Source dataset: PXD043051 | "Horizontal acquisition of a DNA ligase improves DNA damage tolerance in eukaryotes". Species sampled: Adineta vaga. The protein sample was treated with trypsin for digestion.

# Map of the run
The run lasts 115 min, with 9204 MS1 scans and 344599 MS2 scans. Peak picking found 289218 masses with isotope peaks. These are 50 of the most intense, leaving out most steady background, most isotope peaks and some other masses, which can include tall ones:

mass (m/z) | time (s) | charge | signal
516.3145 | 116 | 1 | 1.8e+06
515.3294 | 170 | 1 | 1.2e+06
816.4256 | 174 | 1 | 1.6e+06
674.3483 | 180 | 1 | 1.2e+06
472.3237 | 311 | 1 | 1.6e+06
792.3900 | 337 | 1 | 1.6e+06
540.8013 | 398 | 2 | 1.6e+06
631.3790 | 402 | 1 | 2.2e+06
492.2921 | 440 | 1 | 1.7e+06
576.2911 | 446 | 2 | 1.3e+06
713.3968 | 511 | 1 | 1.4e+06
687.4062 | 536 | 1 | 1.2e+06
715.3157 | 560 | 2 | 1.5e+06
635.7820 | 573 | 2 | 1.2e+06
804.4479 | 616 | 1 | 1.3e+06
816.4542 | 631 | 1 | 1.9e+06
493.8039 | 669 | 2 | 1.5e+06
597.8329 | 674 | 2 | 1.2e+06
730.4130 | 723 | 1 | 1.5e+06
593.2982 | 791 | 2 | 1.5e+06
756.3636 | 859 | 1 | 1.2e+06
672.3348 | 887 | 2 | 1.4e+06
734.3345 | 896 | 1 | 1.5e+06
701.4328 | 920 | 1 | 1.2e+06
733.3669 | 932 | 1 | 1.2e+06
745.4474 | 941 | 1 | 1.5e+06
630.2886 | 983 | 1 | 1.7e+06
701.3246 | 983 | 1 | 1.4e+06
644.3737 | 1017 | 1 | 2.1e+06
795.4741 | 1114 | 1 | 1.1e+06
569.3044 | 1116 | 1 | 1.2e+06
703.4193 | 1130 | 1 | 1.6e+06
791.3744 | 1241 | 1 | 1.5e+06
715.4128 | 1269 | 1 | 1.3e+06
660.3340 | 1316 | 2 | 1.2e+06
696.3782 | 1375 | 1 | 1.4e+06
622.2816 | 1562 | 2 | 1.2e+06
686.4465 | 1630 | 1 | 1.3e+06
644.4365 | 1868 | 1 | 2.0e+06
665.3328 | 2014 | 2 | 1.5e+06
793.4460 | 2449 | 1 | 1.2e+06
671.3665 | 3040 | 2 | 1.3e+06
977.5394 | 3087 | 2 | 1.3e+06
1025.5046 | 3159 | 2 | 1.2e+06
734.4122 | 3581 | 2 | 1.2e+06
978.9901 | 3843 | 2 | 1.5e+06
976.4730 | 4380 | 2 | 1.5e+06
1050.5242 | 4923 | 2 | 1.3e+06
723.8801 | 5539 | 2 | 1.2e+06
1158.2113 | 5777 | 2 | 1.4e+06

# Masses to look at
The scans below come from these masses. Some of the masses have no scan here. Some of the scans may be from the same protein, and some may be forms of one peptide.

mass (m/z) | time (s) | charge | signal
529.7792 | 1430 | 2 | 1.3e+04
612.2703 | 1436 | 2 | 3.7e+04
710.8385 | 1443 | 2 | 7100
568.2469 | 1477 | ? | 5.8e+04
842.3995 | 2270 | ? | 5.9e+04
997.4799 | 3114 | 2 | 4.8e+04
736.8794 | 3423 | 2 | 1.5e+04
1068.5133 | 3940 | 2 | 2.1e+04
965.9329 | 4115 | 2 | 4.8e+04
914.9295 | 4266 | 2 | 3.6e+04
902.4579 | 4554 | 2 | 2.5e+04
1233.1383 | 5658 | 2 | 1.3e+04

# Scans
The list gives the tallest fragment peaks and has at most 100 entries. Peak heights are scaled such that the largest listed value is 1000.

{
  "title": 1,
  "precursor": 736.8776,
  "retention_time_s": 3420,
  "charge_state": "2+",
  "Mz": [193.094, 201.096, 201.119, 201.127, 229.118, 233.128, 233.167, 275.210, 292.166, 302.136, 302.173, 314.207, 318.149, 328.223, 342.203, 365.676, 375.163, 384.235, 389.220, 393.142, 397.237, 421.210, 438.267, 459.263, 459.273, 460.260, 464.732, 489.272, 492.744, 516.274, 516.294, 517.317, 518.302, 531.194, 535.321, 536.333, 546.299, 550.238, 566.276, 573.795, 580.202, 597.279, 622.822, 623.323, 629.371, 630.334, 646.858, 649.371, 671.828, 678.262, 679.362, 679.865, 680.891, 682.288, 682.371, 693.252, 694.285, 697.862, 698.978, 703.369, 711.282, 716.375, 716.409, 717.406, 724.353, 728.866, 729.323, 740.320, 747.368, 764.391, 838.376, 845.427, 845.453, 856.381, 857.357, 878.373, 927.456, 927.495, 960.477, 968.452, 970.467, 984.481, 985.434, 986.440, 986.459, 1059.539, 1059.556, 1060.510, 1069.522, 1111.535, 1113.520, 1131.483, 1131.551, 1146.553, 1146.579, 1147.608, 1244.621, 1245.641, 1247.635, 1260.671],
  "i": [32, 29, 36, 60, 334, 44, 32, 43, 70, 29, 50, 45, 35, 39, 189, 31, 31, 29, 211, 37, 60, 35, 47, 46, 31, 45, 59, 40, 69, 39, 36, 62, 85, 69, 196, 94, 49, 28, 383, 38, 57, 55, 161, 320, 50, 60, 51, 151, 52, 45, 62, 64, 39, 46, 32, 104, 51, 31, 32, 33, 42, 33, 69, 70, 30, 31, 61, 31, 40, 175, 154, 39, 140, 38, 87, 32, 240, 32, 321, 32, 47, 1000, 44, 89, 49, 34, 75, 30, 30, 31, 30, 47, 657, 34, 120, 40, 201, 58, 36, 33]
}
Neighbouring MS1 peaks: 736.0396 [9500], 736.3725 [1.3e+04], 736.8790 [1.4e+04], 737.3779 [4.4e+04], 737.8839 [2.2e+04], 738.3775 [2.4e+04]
ID: no reliable match

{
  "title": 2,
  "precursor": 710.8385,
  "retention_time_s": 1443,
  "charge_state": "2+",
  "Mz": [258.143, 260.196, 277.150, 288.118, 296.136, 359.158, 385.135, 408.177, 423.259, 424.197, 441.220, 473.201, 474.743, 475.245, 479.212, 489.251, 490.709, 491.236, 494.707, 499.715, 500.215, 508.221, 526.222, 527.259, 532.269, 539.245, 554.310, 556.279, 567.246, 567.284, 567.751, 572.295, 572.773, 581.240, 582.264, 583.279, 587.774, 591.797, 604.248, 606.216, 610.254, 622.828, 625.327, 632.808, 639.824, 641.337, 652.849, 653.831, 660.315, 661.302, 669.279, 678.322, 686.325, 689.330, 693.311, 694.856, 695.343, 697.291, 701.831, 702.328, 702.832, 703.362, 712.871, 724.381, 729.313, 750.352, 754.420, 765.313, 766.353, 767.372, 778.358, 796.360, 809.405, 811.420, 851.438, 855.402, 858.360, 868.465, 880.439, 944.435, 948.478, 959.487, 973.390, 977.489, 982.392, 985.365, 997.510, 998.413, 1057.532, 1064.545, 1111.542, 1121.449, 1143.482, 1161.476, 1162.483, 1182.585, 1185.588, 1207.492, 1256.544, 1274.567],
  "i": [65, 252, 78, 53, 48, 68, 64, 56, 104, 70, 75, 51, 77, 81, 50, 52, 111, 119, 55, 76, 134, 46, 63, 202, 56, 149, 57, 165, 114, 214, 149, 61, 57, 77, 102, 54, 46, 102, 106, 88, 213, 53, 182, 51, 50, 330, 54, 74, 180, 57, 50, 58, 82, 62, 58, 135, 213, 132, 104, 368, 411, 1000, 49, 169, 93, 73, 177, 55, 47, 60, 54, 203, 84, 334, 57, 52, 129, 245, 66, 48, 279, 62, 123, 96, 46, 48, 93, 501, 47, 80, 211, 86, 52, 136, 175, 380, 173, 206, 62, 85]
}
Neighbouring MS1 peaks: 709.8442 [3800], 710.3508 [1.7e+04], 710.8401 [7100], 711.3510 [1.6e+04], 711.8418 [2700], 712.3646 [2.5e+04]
ID: TGEANHSVSDYIK
Reliability: 99%
From: dual-specificity kinase (XAT740_LOCUS60102, A0A816GX94, Adineta ricciae)
Fragment matches: 260.196: y2, 288.118: b3, 359.158: b4, 423.259: y3, 473.201: b5, 474.743: y8^2+, 475.245: y8^2+ iso1, 479.212: internal SDYI, 490.709: b10-H2O^2+, 499.715: b10^2+, 567.284: y10^2+, 581.240: b11^2+, 582.264: a6, 610.254: b6, 625.327: y5, 660.315: y12^2+, 697.291: b7, 701.831: precursor-H2O^2+, 702.328: precursor-NH3^2+, 702.832: precursor-NH3^2+ iso1, 724.381: y6, 778.358: b8-H2O, 796.360: b8, 811.420: y7, 948.478: y8, 998.413: b10, 1143.482: b11-H2O, 1161.476: b11, 1162.483: b11 iso1, 1256.544: b12-H2O, 1274.567: b12

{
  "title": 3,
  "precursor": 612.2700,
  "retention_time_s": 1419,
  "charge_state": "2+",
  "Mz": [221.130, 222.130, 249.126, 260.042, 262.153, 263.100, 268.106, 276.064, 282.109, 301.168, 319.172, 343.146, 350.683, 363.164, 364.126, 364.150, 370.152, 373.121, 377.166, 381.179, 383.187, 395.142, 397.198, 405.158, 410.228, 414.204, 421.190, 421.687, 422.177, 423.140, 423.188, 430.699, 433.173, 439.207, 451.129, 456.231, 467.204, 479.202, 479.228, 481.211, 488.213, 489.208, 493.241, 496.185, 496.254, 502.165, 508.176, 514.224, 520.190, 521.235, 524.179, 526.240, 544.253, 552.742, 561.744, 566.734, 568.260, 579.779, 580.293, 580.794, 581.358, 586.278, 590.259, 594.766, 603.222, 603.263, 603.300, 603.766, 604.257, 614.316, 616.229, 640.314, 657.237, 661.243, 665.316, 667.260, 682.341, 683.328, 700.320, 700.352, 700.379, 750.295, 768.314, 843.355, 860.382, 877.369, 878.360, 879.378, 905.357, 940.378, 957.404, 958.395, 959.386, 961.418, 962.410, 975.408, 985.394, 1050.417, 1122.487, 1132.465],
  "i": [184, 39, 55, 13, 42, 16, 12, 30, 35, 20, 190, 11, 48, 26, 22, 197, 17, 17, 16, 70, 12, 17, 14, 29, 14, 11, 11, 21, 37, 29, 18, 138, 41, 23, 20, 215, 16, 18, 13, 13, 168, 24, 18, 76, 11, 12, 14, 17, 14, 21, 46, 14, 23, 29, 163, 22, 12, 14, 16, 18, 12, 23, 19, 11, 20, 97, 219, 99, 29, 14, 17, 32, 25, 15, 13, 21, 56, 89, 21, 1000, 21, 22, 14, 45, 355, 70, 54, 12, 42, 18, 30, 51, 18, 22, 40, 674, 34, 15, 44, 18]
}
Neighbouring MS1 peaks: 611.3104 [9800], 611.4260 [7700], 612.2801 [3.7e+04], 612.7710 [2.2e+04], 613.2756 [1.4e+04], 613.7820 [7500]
ID: TFDC[Carbamidomethyl]PFHGSR
Reliability: 99%
From: Rieske domain-containing protein (EDS130_LOCUS9393, A0A813Z5B1, Adineta ricciae)
Fragment matches: 221.130: a2, 249.126: b2, 262.153: y2, 263.100: internal FD, 276.064: internal DC[Carbamidomethyl], 301.168: y3-H2O, 319.172: y3, 350.683: y6^2+, 364.150: b3, 405.158: internal C[Carbamidomethyl]PF, 421.687: y7-H2O^2+, 422.177: y7-NH3^2+, 430.699: y7^2+, 439.207: y4-NH3, 456.231: y4, 479.202: y8-H2O^2+, 488.213: y8^2+, 496.185: a4, 524.179: b4, 526.240: internal PFHGS, 552.742: y9-H2O^2+, 561.744: y9^2+, 586.278: y5-NH3, 603.222: b5-H2O, 603.263: precursor-H2O^2+, 603.300: y5, 603.766: precursor-H2O^2+ iso1, 682.341: y6-H2O, 683.328: y6-NH3, 700.352: y6, 750.295: b6-H2O, 768.314: b6, 843.355: y7-NH3, 860.382: y7, 877.369: a7, 905.357: b7, 957.404: y8-H2O, 958.395: y8-NH3, 975.408: y8, 1122.487: y9

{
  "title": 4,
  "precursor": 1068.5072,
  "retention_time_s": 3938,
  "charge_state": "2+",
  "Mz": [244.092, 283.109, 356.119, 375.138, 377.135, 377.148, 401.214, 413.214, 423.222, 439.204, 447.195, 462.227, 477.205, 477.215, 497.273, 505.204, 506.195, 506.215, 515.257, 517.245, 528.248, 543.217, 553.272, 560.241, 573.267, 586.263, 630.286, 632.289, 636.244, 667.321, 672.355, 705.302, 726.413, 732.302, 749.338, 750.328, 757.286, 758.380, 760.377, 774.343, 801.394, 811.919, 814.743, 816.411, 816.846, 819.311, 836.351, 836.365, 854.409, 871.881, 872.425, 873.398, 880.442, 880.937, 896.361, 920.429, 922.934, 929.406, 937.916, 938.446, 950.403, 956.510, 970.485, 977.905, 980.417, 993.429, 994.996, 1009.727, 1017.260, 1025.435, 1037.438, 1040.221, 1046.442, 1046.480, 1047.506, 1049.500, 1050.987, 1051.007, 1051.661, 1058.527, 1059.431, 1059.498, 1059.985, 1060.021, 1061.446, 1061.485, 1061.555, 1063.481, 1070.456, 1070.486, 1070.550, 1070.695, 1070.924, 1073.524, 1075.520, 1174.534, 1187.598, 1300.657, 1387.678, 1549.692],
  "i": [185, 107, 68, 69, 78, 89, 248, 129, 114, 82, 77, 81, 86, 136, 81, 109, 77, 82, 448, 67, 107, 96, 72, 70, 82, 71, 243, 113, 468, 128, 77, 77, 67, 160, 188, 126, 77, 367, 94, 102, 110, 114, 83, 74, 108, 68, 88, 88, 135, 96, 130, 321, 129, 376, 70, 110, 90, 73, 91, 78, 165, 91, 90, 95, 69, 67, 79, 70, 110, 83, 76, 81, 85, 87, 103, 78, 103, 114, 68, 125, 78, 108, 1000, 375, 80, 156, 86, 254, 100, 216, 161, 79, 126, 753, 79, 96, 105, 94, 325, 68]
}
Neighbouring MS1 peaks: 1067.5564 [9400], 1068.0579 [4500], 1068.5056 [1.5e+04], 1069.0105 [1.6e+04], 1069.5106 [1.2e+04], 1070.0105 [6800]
ID: no reliable match

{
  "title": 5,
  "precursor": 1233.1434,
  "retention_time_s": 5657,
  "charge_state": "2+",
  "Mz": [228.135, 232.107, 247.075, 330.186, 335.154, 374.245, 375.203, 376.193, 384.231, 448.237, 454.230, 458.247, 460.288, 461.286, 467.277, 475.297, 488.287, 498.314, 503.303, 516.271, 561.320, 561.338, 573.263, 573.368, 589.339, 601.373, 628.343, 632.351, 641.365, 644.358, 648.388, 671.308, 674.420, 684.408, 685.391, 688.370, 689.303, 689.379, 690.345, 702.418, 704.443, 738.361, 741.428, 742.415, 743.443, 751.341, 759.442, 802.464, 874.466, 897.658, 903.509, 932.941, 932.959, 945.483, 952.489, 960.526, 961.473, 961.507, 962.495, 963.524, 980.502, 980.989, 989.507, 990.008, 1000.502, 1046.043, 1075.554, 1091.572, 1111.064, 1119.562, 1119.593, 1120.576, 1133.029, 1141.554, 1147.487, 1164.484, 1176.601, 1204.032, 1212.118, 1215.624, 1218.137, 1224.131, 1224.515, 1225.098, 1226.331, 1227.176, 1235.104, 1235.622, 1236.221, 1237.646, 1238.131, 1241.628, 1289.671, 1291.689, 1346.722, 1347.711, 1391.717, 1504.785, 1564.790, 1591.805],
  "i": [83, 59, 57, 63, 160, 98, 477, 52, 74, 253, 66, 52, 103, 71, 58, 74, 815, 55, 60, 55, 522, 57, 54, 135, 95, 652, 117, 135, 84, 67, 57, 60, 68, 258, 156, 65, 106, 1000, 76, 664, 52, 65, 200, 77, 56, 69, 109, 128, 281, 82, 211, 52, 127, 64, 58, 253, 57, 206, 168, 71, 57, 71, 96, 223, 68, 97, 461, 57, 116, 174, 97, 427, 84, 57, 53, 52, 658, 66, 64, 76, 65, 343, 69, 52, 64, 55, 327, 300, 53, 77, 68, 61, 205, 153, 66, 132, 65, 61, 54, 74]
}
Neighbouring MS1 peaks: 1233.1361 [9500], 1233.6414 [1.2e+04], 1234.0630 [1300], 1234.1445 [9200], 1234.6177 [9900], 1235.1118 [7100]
ID: NIFIITGDSGTGITN[Deamidated]GTIGALLC[Carbamidomethyl]R
Reliability: 98%
From: Rieske domain-containing protein (EDS130_LOCUS9393, A0A813Z5B1, Adineta ricciae)
Fragment matches: 228.135: b2, 335.154: y2, 374.245: internal IFI, 375.203: b3, 448.237: y3, 458.247: internal ALLC[Carbamidomethyl], 488.287: b4, 561.320: y4, 601.373: b5, 632.351: y5, 684.408: b6-H2O, 685.391: b6-NH3, 689.379: y6, 702.418: b6, 741.428: b7-H2O, 742.415: b7-NH3, 759.442: b7, 802.464: y7, 874.466: b8, 903.509: y8, 932.959: y19^2+, 960.526: y9, 961.507: b9, 980.502: y20-H2O^2+, 980.989: y20-NH3^2+, 989.507: y20^2+, 990.008: y20^2+ iso1, 1000.502: b10-H2O, 1046.043: y21^2+, 1075.554: y10, 1091.572: a11, 1111.064: y22-NH3^2+, 1119.562: b11, 1176.601: b12, 1224.131: precursor-H2O^2+, 1289.671: b13, 1346.722: y13, 1504.785: y15, 1591.805: y16

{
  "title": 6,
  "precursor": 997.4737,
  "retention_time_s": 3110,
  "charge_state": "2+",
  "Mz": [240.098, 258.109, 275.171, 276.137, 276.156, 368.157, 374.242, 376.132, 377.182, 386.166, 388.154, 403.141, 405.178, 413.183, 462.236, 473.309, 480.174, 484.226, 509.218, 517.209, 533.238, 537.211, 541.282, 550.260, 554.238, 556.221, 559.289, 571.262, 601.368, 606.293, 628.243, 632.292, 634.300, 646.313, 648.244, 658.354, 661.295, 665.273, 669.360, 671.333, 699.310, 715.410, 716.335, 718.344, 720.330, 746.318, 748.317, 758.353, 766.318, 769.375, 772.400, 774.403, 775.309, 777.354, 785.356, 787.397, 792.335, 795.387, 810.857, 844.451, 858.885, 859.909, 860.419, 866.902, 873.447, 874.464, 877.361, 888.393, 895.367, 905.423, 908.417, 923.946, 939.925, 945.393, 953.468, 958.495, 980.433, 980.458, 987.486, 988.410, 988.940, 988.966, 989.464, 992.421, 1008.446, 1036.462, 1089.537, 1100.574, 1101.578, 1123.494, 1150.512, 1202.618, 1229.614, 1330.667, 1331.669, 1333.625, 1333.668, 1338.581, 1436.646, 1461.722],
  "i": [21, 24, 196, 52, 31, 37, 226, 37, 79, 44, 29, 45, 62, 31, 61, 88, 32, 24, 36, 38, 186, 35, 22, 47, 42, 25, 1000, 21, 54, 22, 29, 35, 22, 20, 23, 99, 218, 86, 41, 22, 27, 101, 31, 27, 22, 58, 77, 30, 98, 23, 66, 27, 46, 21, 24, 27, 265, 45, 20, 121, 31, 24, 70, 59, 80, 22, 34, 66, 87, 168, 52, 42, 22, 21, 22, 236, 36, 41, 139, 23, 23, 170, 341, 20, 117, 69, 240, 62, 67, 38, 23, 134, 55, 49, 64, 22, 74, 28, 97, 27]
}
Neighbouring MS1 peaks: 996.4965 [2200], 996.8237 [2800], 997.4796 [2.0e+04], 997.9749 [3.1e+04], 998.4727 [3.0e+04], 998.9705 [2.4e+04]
ID: FQEQQMLMNENQVVAGK
Reliability: 99%
From: Mitochondrial import inner membrane translocase subunit (EDS130_LOCUS3617, A0A815W396, Adineta ricciae)
Fragment matches: 240.098: internal QE-H2O, 258.109: internal QE, 275.171: y3, 276.137: b2, 368.157: internal QEQ-H2O, 374.242: y4, 377.182: a3, 386.166: internal QEQ, 388.154: b3-NH3, 405.178: b3, 473.309: y5, 517.209: internal EQQM, 533.238: b4, 601.368: y6, 661.295: b5, 715.410: y7, 775.309: b6-NH3, 792.335: b6, 795.387: y14^2+, 844.451: y8, 859.909: y15^2+, 888.393: b7-NH3, 905.423: b7, 923.946: y16^2+, 958.495: y9, 988.966: precursor-NH3^2+, 989.464: precursor-NH3^2+ iso1, 1036.462: b8, 1089.537: y10, 1150.512: b9, 1202.618: y11, 1333.668: y12, 1461.722: y13

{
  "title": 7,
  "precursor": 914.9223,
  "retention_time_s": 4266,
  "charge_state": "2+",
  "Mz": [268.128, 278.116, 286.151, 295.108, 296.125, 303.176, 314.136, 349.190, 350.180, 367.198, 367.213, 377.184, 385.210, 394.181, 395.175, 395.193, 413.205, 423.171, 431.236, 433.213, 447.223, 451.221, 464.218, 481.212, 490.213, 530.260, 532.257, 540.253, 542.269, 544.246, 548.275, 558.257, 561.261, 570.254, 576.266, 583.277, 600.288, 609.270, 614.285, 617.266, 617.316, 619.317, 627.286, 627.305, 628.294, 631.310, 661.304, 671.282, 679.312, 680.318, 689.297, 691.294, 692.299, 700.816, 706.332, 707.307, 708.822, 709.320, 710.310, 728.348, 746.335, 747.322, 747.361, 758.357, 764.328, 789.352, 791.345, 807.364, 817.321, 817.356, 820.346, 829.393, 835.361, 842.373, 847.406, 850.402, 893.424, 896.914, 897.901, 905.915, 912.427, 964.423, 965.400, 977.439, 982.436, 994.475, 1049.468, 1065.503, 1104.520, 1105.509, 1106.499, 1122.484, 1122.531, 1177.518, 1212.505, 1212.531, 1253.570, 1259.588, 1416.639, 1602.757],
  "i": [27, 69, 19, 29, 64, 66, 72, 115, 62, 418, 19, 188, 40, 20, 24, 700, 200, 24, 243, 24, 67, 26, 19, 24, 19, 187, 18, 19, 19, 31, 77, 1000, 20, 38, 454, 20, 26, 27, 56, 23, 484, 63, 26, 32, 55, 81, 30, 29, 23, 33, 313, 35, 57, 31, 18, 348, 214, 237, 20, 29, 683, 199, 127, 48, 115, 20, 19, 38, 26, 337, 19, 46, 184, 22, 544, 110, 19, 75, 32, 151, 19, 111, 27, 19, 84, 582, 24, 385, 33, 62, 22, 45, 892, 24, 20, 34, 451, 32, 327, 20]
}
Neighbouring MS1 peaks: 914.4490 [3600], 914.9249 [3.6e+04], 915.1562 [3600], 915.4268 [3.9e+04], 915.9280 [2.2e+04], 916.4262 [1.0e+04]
ID: EPSVYMGAFTEWQQR
Reliability: 99%
From: Rhodanese domain-containing protein (EDS130_LOCUS42868, A0A815TPM4, Adineta ricciae)
Fragment matches: 286.151: y2-NH3, 296.125: b3-H2O, 303.176: y2, 314.136: b3, 377.184: internal GAFT, 385.210: a4, 394.181: internal VYM, 395.193: b4-H2O, 413.205: b4, 423.171: internal YMGA, 431.236: y3, 447.223: internal PSVY, 481.212: internal SVYM, 548.275: a5, 558.257: b5-H2O, 576.266: b5, 600.288: y4-NH3, 617.316: y4, 627.286: y10^2+, 679.312: a6, 689.297: b6-H2O, 707.307: b6, 708.822: y11^2+, 709.320: y11^2+ iso1, 728.348: y5-H2O, 758.357: y12^2+, 764.328: b7, 817.356: b8-H2O, 829.393: y6-H2O, 835.361: b8, 847.406: y6, 850.402: y14^2+, 905.915: precursor-H2O^2+, 964.423: b9-H2O, 977.439: y7-NH3, 982.436: b9, 994.475: y7, 1065.503: y8, 1104.520: y9-H2O, 1105.509: y9-NH3, 1122.531: y9, 1212.531: b11, 1253.570: y10, 1416.639: y11

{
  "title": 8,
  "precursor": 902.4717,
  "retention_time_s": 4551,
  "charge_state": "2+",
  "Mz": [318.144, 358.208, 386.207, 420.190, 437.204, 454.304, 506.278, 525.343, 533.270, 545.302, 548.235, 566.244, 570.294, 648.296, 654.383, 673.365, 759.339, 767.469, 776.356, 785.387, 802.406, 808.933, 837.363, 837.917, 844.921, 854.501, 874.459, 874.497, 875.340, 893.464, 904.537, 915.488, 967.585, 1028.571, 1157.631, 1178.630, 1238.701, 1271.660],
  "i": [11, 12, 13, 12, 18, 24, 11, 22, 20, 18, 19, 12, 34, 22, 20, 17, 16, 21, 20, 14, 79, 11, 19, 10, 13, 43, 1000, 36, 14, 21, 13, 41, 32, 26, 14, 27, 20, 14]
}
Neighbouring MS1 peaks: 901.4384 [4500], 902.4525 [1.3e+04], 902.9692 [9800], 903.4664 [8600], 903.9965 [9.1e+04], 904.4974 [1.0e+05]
ID: ISNAFDQLIEQQIER
Reliability: 99%
From: DUF885 domain-containing protein (IZO911_LOCUS2031, A0A813MTM1, Adineta steineri)
Fragment matches: 358.208: a4, 386.207: b4, 506.278: y8-NH3^2+, 533.270: b5, 545.302: y4, 648.296: b6, 673.365: y5, 759.339: b7-NH3, 776.356: b7, 785.387: y6-NH3, 802.406: y6, 893.464: precursor-H2O^2+, 915.488: y7, 1028.571: y8, 1271.660: y10

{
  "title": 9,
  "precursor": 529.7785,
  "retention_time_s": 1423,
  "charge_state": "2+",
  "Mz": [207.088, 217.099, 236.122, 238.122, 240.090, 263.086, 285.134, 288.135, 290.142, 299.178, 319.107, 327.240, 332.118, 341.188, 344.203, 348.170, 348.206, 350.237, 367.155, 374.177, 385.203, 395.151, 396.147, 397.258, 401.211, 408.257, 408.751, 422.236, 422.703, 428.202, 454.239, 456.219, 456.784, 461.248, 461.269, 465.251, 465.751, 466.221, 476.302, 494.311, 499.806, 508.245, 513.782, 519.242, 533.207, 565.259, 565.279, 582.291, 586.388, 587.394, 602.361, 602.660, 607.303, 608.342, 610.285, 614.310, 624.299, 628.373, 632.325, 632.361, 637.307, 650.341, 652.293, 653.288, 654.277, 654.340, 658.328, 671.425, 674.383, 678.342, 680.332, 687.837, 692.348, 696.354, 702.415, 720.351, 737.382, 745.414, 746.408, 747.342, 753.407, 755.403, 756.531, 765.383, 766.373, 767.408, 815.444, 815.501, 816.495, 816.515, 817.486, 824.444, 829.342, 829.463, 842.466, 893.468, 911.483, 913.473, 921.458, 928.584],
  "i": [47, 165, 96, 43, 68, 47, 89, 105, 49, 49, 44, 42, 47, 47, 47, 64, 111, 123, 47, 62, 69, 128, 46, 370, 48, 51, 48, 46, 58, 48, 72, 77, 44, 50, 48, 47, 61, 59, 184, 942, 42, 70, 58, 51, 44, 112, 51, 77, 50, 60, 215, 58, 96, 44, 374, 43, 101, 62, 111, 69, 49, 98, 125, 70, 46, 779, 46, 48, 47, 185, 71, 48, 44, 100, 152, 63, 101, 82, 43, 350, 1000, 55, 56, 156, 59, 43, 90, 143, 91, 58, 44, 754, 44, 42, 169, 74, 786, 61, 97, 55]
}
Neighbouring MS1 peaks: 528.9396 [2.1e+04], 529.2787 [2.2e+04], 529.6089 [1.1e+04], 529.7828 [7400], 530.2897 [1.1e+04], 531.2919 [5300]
ID: FSAVC[Carbamidomethyl]PHLK
Reliability: 98%
From: Rieske domain-containing protein (EDS130_LOCUS9393, A0A813Z5B1, Adineta ricciae)
Fragment matches: 217.099: b2-H2O, 288.135: b3-H2O, 348.206: internal PHL, 395.151: internal C[Carbamidomethyl]PH, 397.258: y3, 476.302: y4-H2O, 494.311: y4, 637.307: y5-NH3, 654.340: y5, 753.407: y6, 824.444: y7, 893.468: y8-H2O, 911.483: y8

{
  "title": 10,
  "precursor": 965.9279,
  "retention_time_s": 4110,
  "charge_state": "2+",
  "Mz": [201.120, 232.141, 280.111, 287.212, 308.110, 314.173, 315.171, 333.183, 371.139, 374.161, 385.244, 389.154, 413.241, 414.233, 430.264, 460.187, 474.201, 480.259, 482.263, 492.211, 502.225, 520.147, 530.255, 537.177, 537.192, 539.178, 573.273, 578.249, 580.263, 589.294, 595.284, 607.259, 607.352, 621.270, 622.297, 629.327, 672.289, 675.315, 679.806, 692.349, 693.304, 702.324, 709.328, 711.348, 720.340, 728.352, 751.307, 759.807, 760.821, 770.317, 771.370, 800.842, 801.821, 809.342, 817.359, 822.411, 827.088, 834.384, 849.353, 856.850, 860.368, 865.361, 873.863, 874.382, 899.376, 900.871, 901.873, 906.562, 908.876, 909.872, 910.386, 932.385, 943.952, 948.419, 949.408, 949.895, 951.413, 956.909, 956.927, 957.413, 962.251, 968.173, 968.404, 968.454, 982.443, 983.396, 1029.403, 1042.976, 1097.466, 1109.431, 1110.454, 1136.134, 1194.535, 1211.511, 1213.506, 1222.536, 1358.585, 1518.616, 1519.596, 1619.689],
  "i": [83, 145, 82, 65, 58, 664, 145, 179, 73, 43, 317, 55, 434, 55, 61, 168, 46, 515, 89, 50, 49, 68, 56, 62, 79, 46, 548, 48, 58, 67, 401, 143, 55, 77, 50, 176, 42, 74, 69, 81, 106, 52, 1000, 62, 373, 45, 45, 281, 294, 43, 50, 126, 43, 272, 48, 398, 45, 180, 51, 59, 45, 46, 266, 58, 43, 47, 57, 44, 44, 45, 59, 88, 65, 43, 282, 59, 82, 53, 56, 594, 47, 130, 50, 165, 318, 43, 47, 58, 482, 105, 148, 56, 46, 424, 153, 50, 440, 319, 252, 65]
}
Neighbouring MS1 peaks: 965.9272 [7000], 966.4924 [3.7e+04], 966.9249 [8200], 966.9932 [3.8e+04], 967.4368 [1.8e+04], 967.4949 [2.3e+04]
ID: IAEVC[Carbamidomethyl]FNDC[Carbamidomethyl]INDFTGR
Reliability: 99%
From: Mitochondrial import inner membrane translocase subunit (EDS130_LOCUS3617, A0A815W396, Adineta ricciae)
Fragment matches: 232.141: y2, 314.173: b3, 333.183: y3, 385.244: a4, 413.241: b4, 460.187: internal AEVC[Carbamidomethyl], 480.259: y4, 537.177: internal C[Carbamidomethyl]FND, 573.273: b5, 578.249: y5-NH3, 595.284: y5, 679.806: y11^2+, 692.349: a6, 702.324: b6-H2O, 709.328: y6, 720.340: b6, 751.307: y12-NH3^2+, 759.807: y12^2+, 800.842: y13-NH3^2+, 809.342: y13^2+, 817.359: b7-NH3, 822.411: y7, 834.384: b7, 865.361: y14-NH3^2+, 873.863: y14^2+, 900.871: y15-NH3^2+, 932.385: b8-NH3, 949.408: b8, 956.927: precursor-H2O^2+, 957.413: precursor-NH3^2+, 982.443: y8, 1097.466: y9, 1109.431: b9, 1194.535: a10, 1211.511: y10, 1222.536: b10, 1358.585: y11, 1518.616: y12

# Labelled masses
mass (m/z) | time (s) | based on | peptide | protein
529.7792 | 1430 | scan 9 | FSAVC[Carbamidomethyl]PHLK | Rieske domain-containing protein (A0A813Z5B1)
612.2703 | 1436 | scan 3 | TFDC[Carbamidomethyl]PFHGSR | Rieske domain-containing protein (A0A813Z5B1)
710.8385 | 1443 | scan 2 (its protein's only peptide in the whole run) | TGEANHSVSDYIK | dual-specificity kinase (A0A816GX94) (rests on one peptide)
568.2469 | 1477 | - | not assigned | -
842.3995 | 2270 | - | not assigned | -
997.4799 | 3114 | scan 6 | FQEQQMLMNENQVVAGK | Mitochondrial import inner membrane translocase subunit (A0A815W396)
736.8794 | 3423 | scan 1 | not assigned | -
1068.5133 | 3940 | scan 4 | not assigned | -
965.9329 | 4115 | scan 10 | IAEVC[Carbamidomethyl]FNDC[Carbamidomethyl]INDFTGR | Mitochondrial import inner membrane translocase subunit (A0A815W396)
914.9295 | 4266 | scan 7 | EPSVYMGAFTEWQQR | Rhodanese domain-containing protein (A0A815TPM4)
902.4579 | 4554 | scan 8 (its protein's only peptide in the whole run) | ISNAFDQLIEQQIER | DUF885 domain-containing protein (A0A813MTM1) (rests on one peptide)
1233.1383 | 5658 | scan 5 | NIFIITGDSGTGITN[Deamidated]GTIGALLC[Carbamidomethyl]R | Rieske domain-containing protein (A0A813Z5B1)

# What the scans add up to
- Scans 3, 5 and 9: 3 peptides of Rieske domain-containing protein (EDS130_LOCUS9393, A0A813Z5B1, Adineta ricciae). These scans cover residues 422-445, 527-535 and 546-555 of its 587 residues.
- Scans 6 and 10: 2 peptides of Mitochondrial import inner membrane translocase subunit (EDS130_LOCUS3617, A0A815W396, Adineta ricciae). These scans cover residues 39-54 and 82-98 of its 104 residues.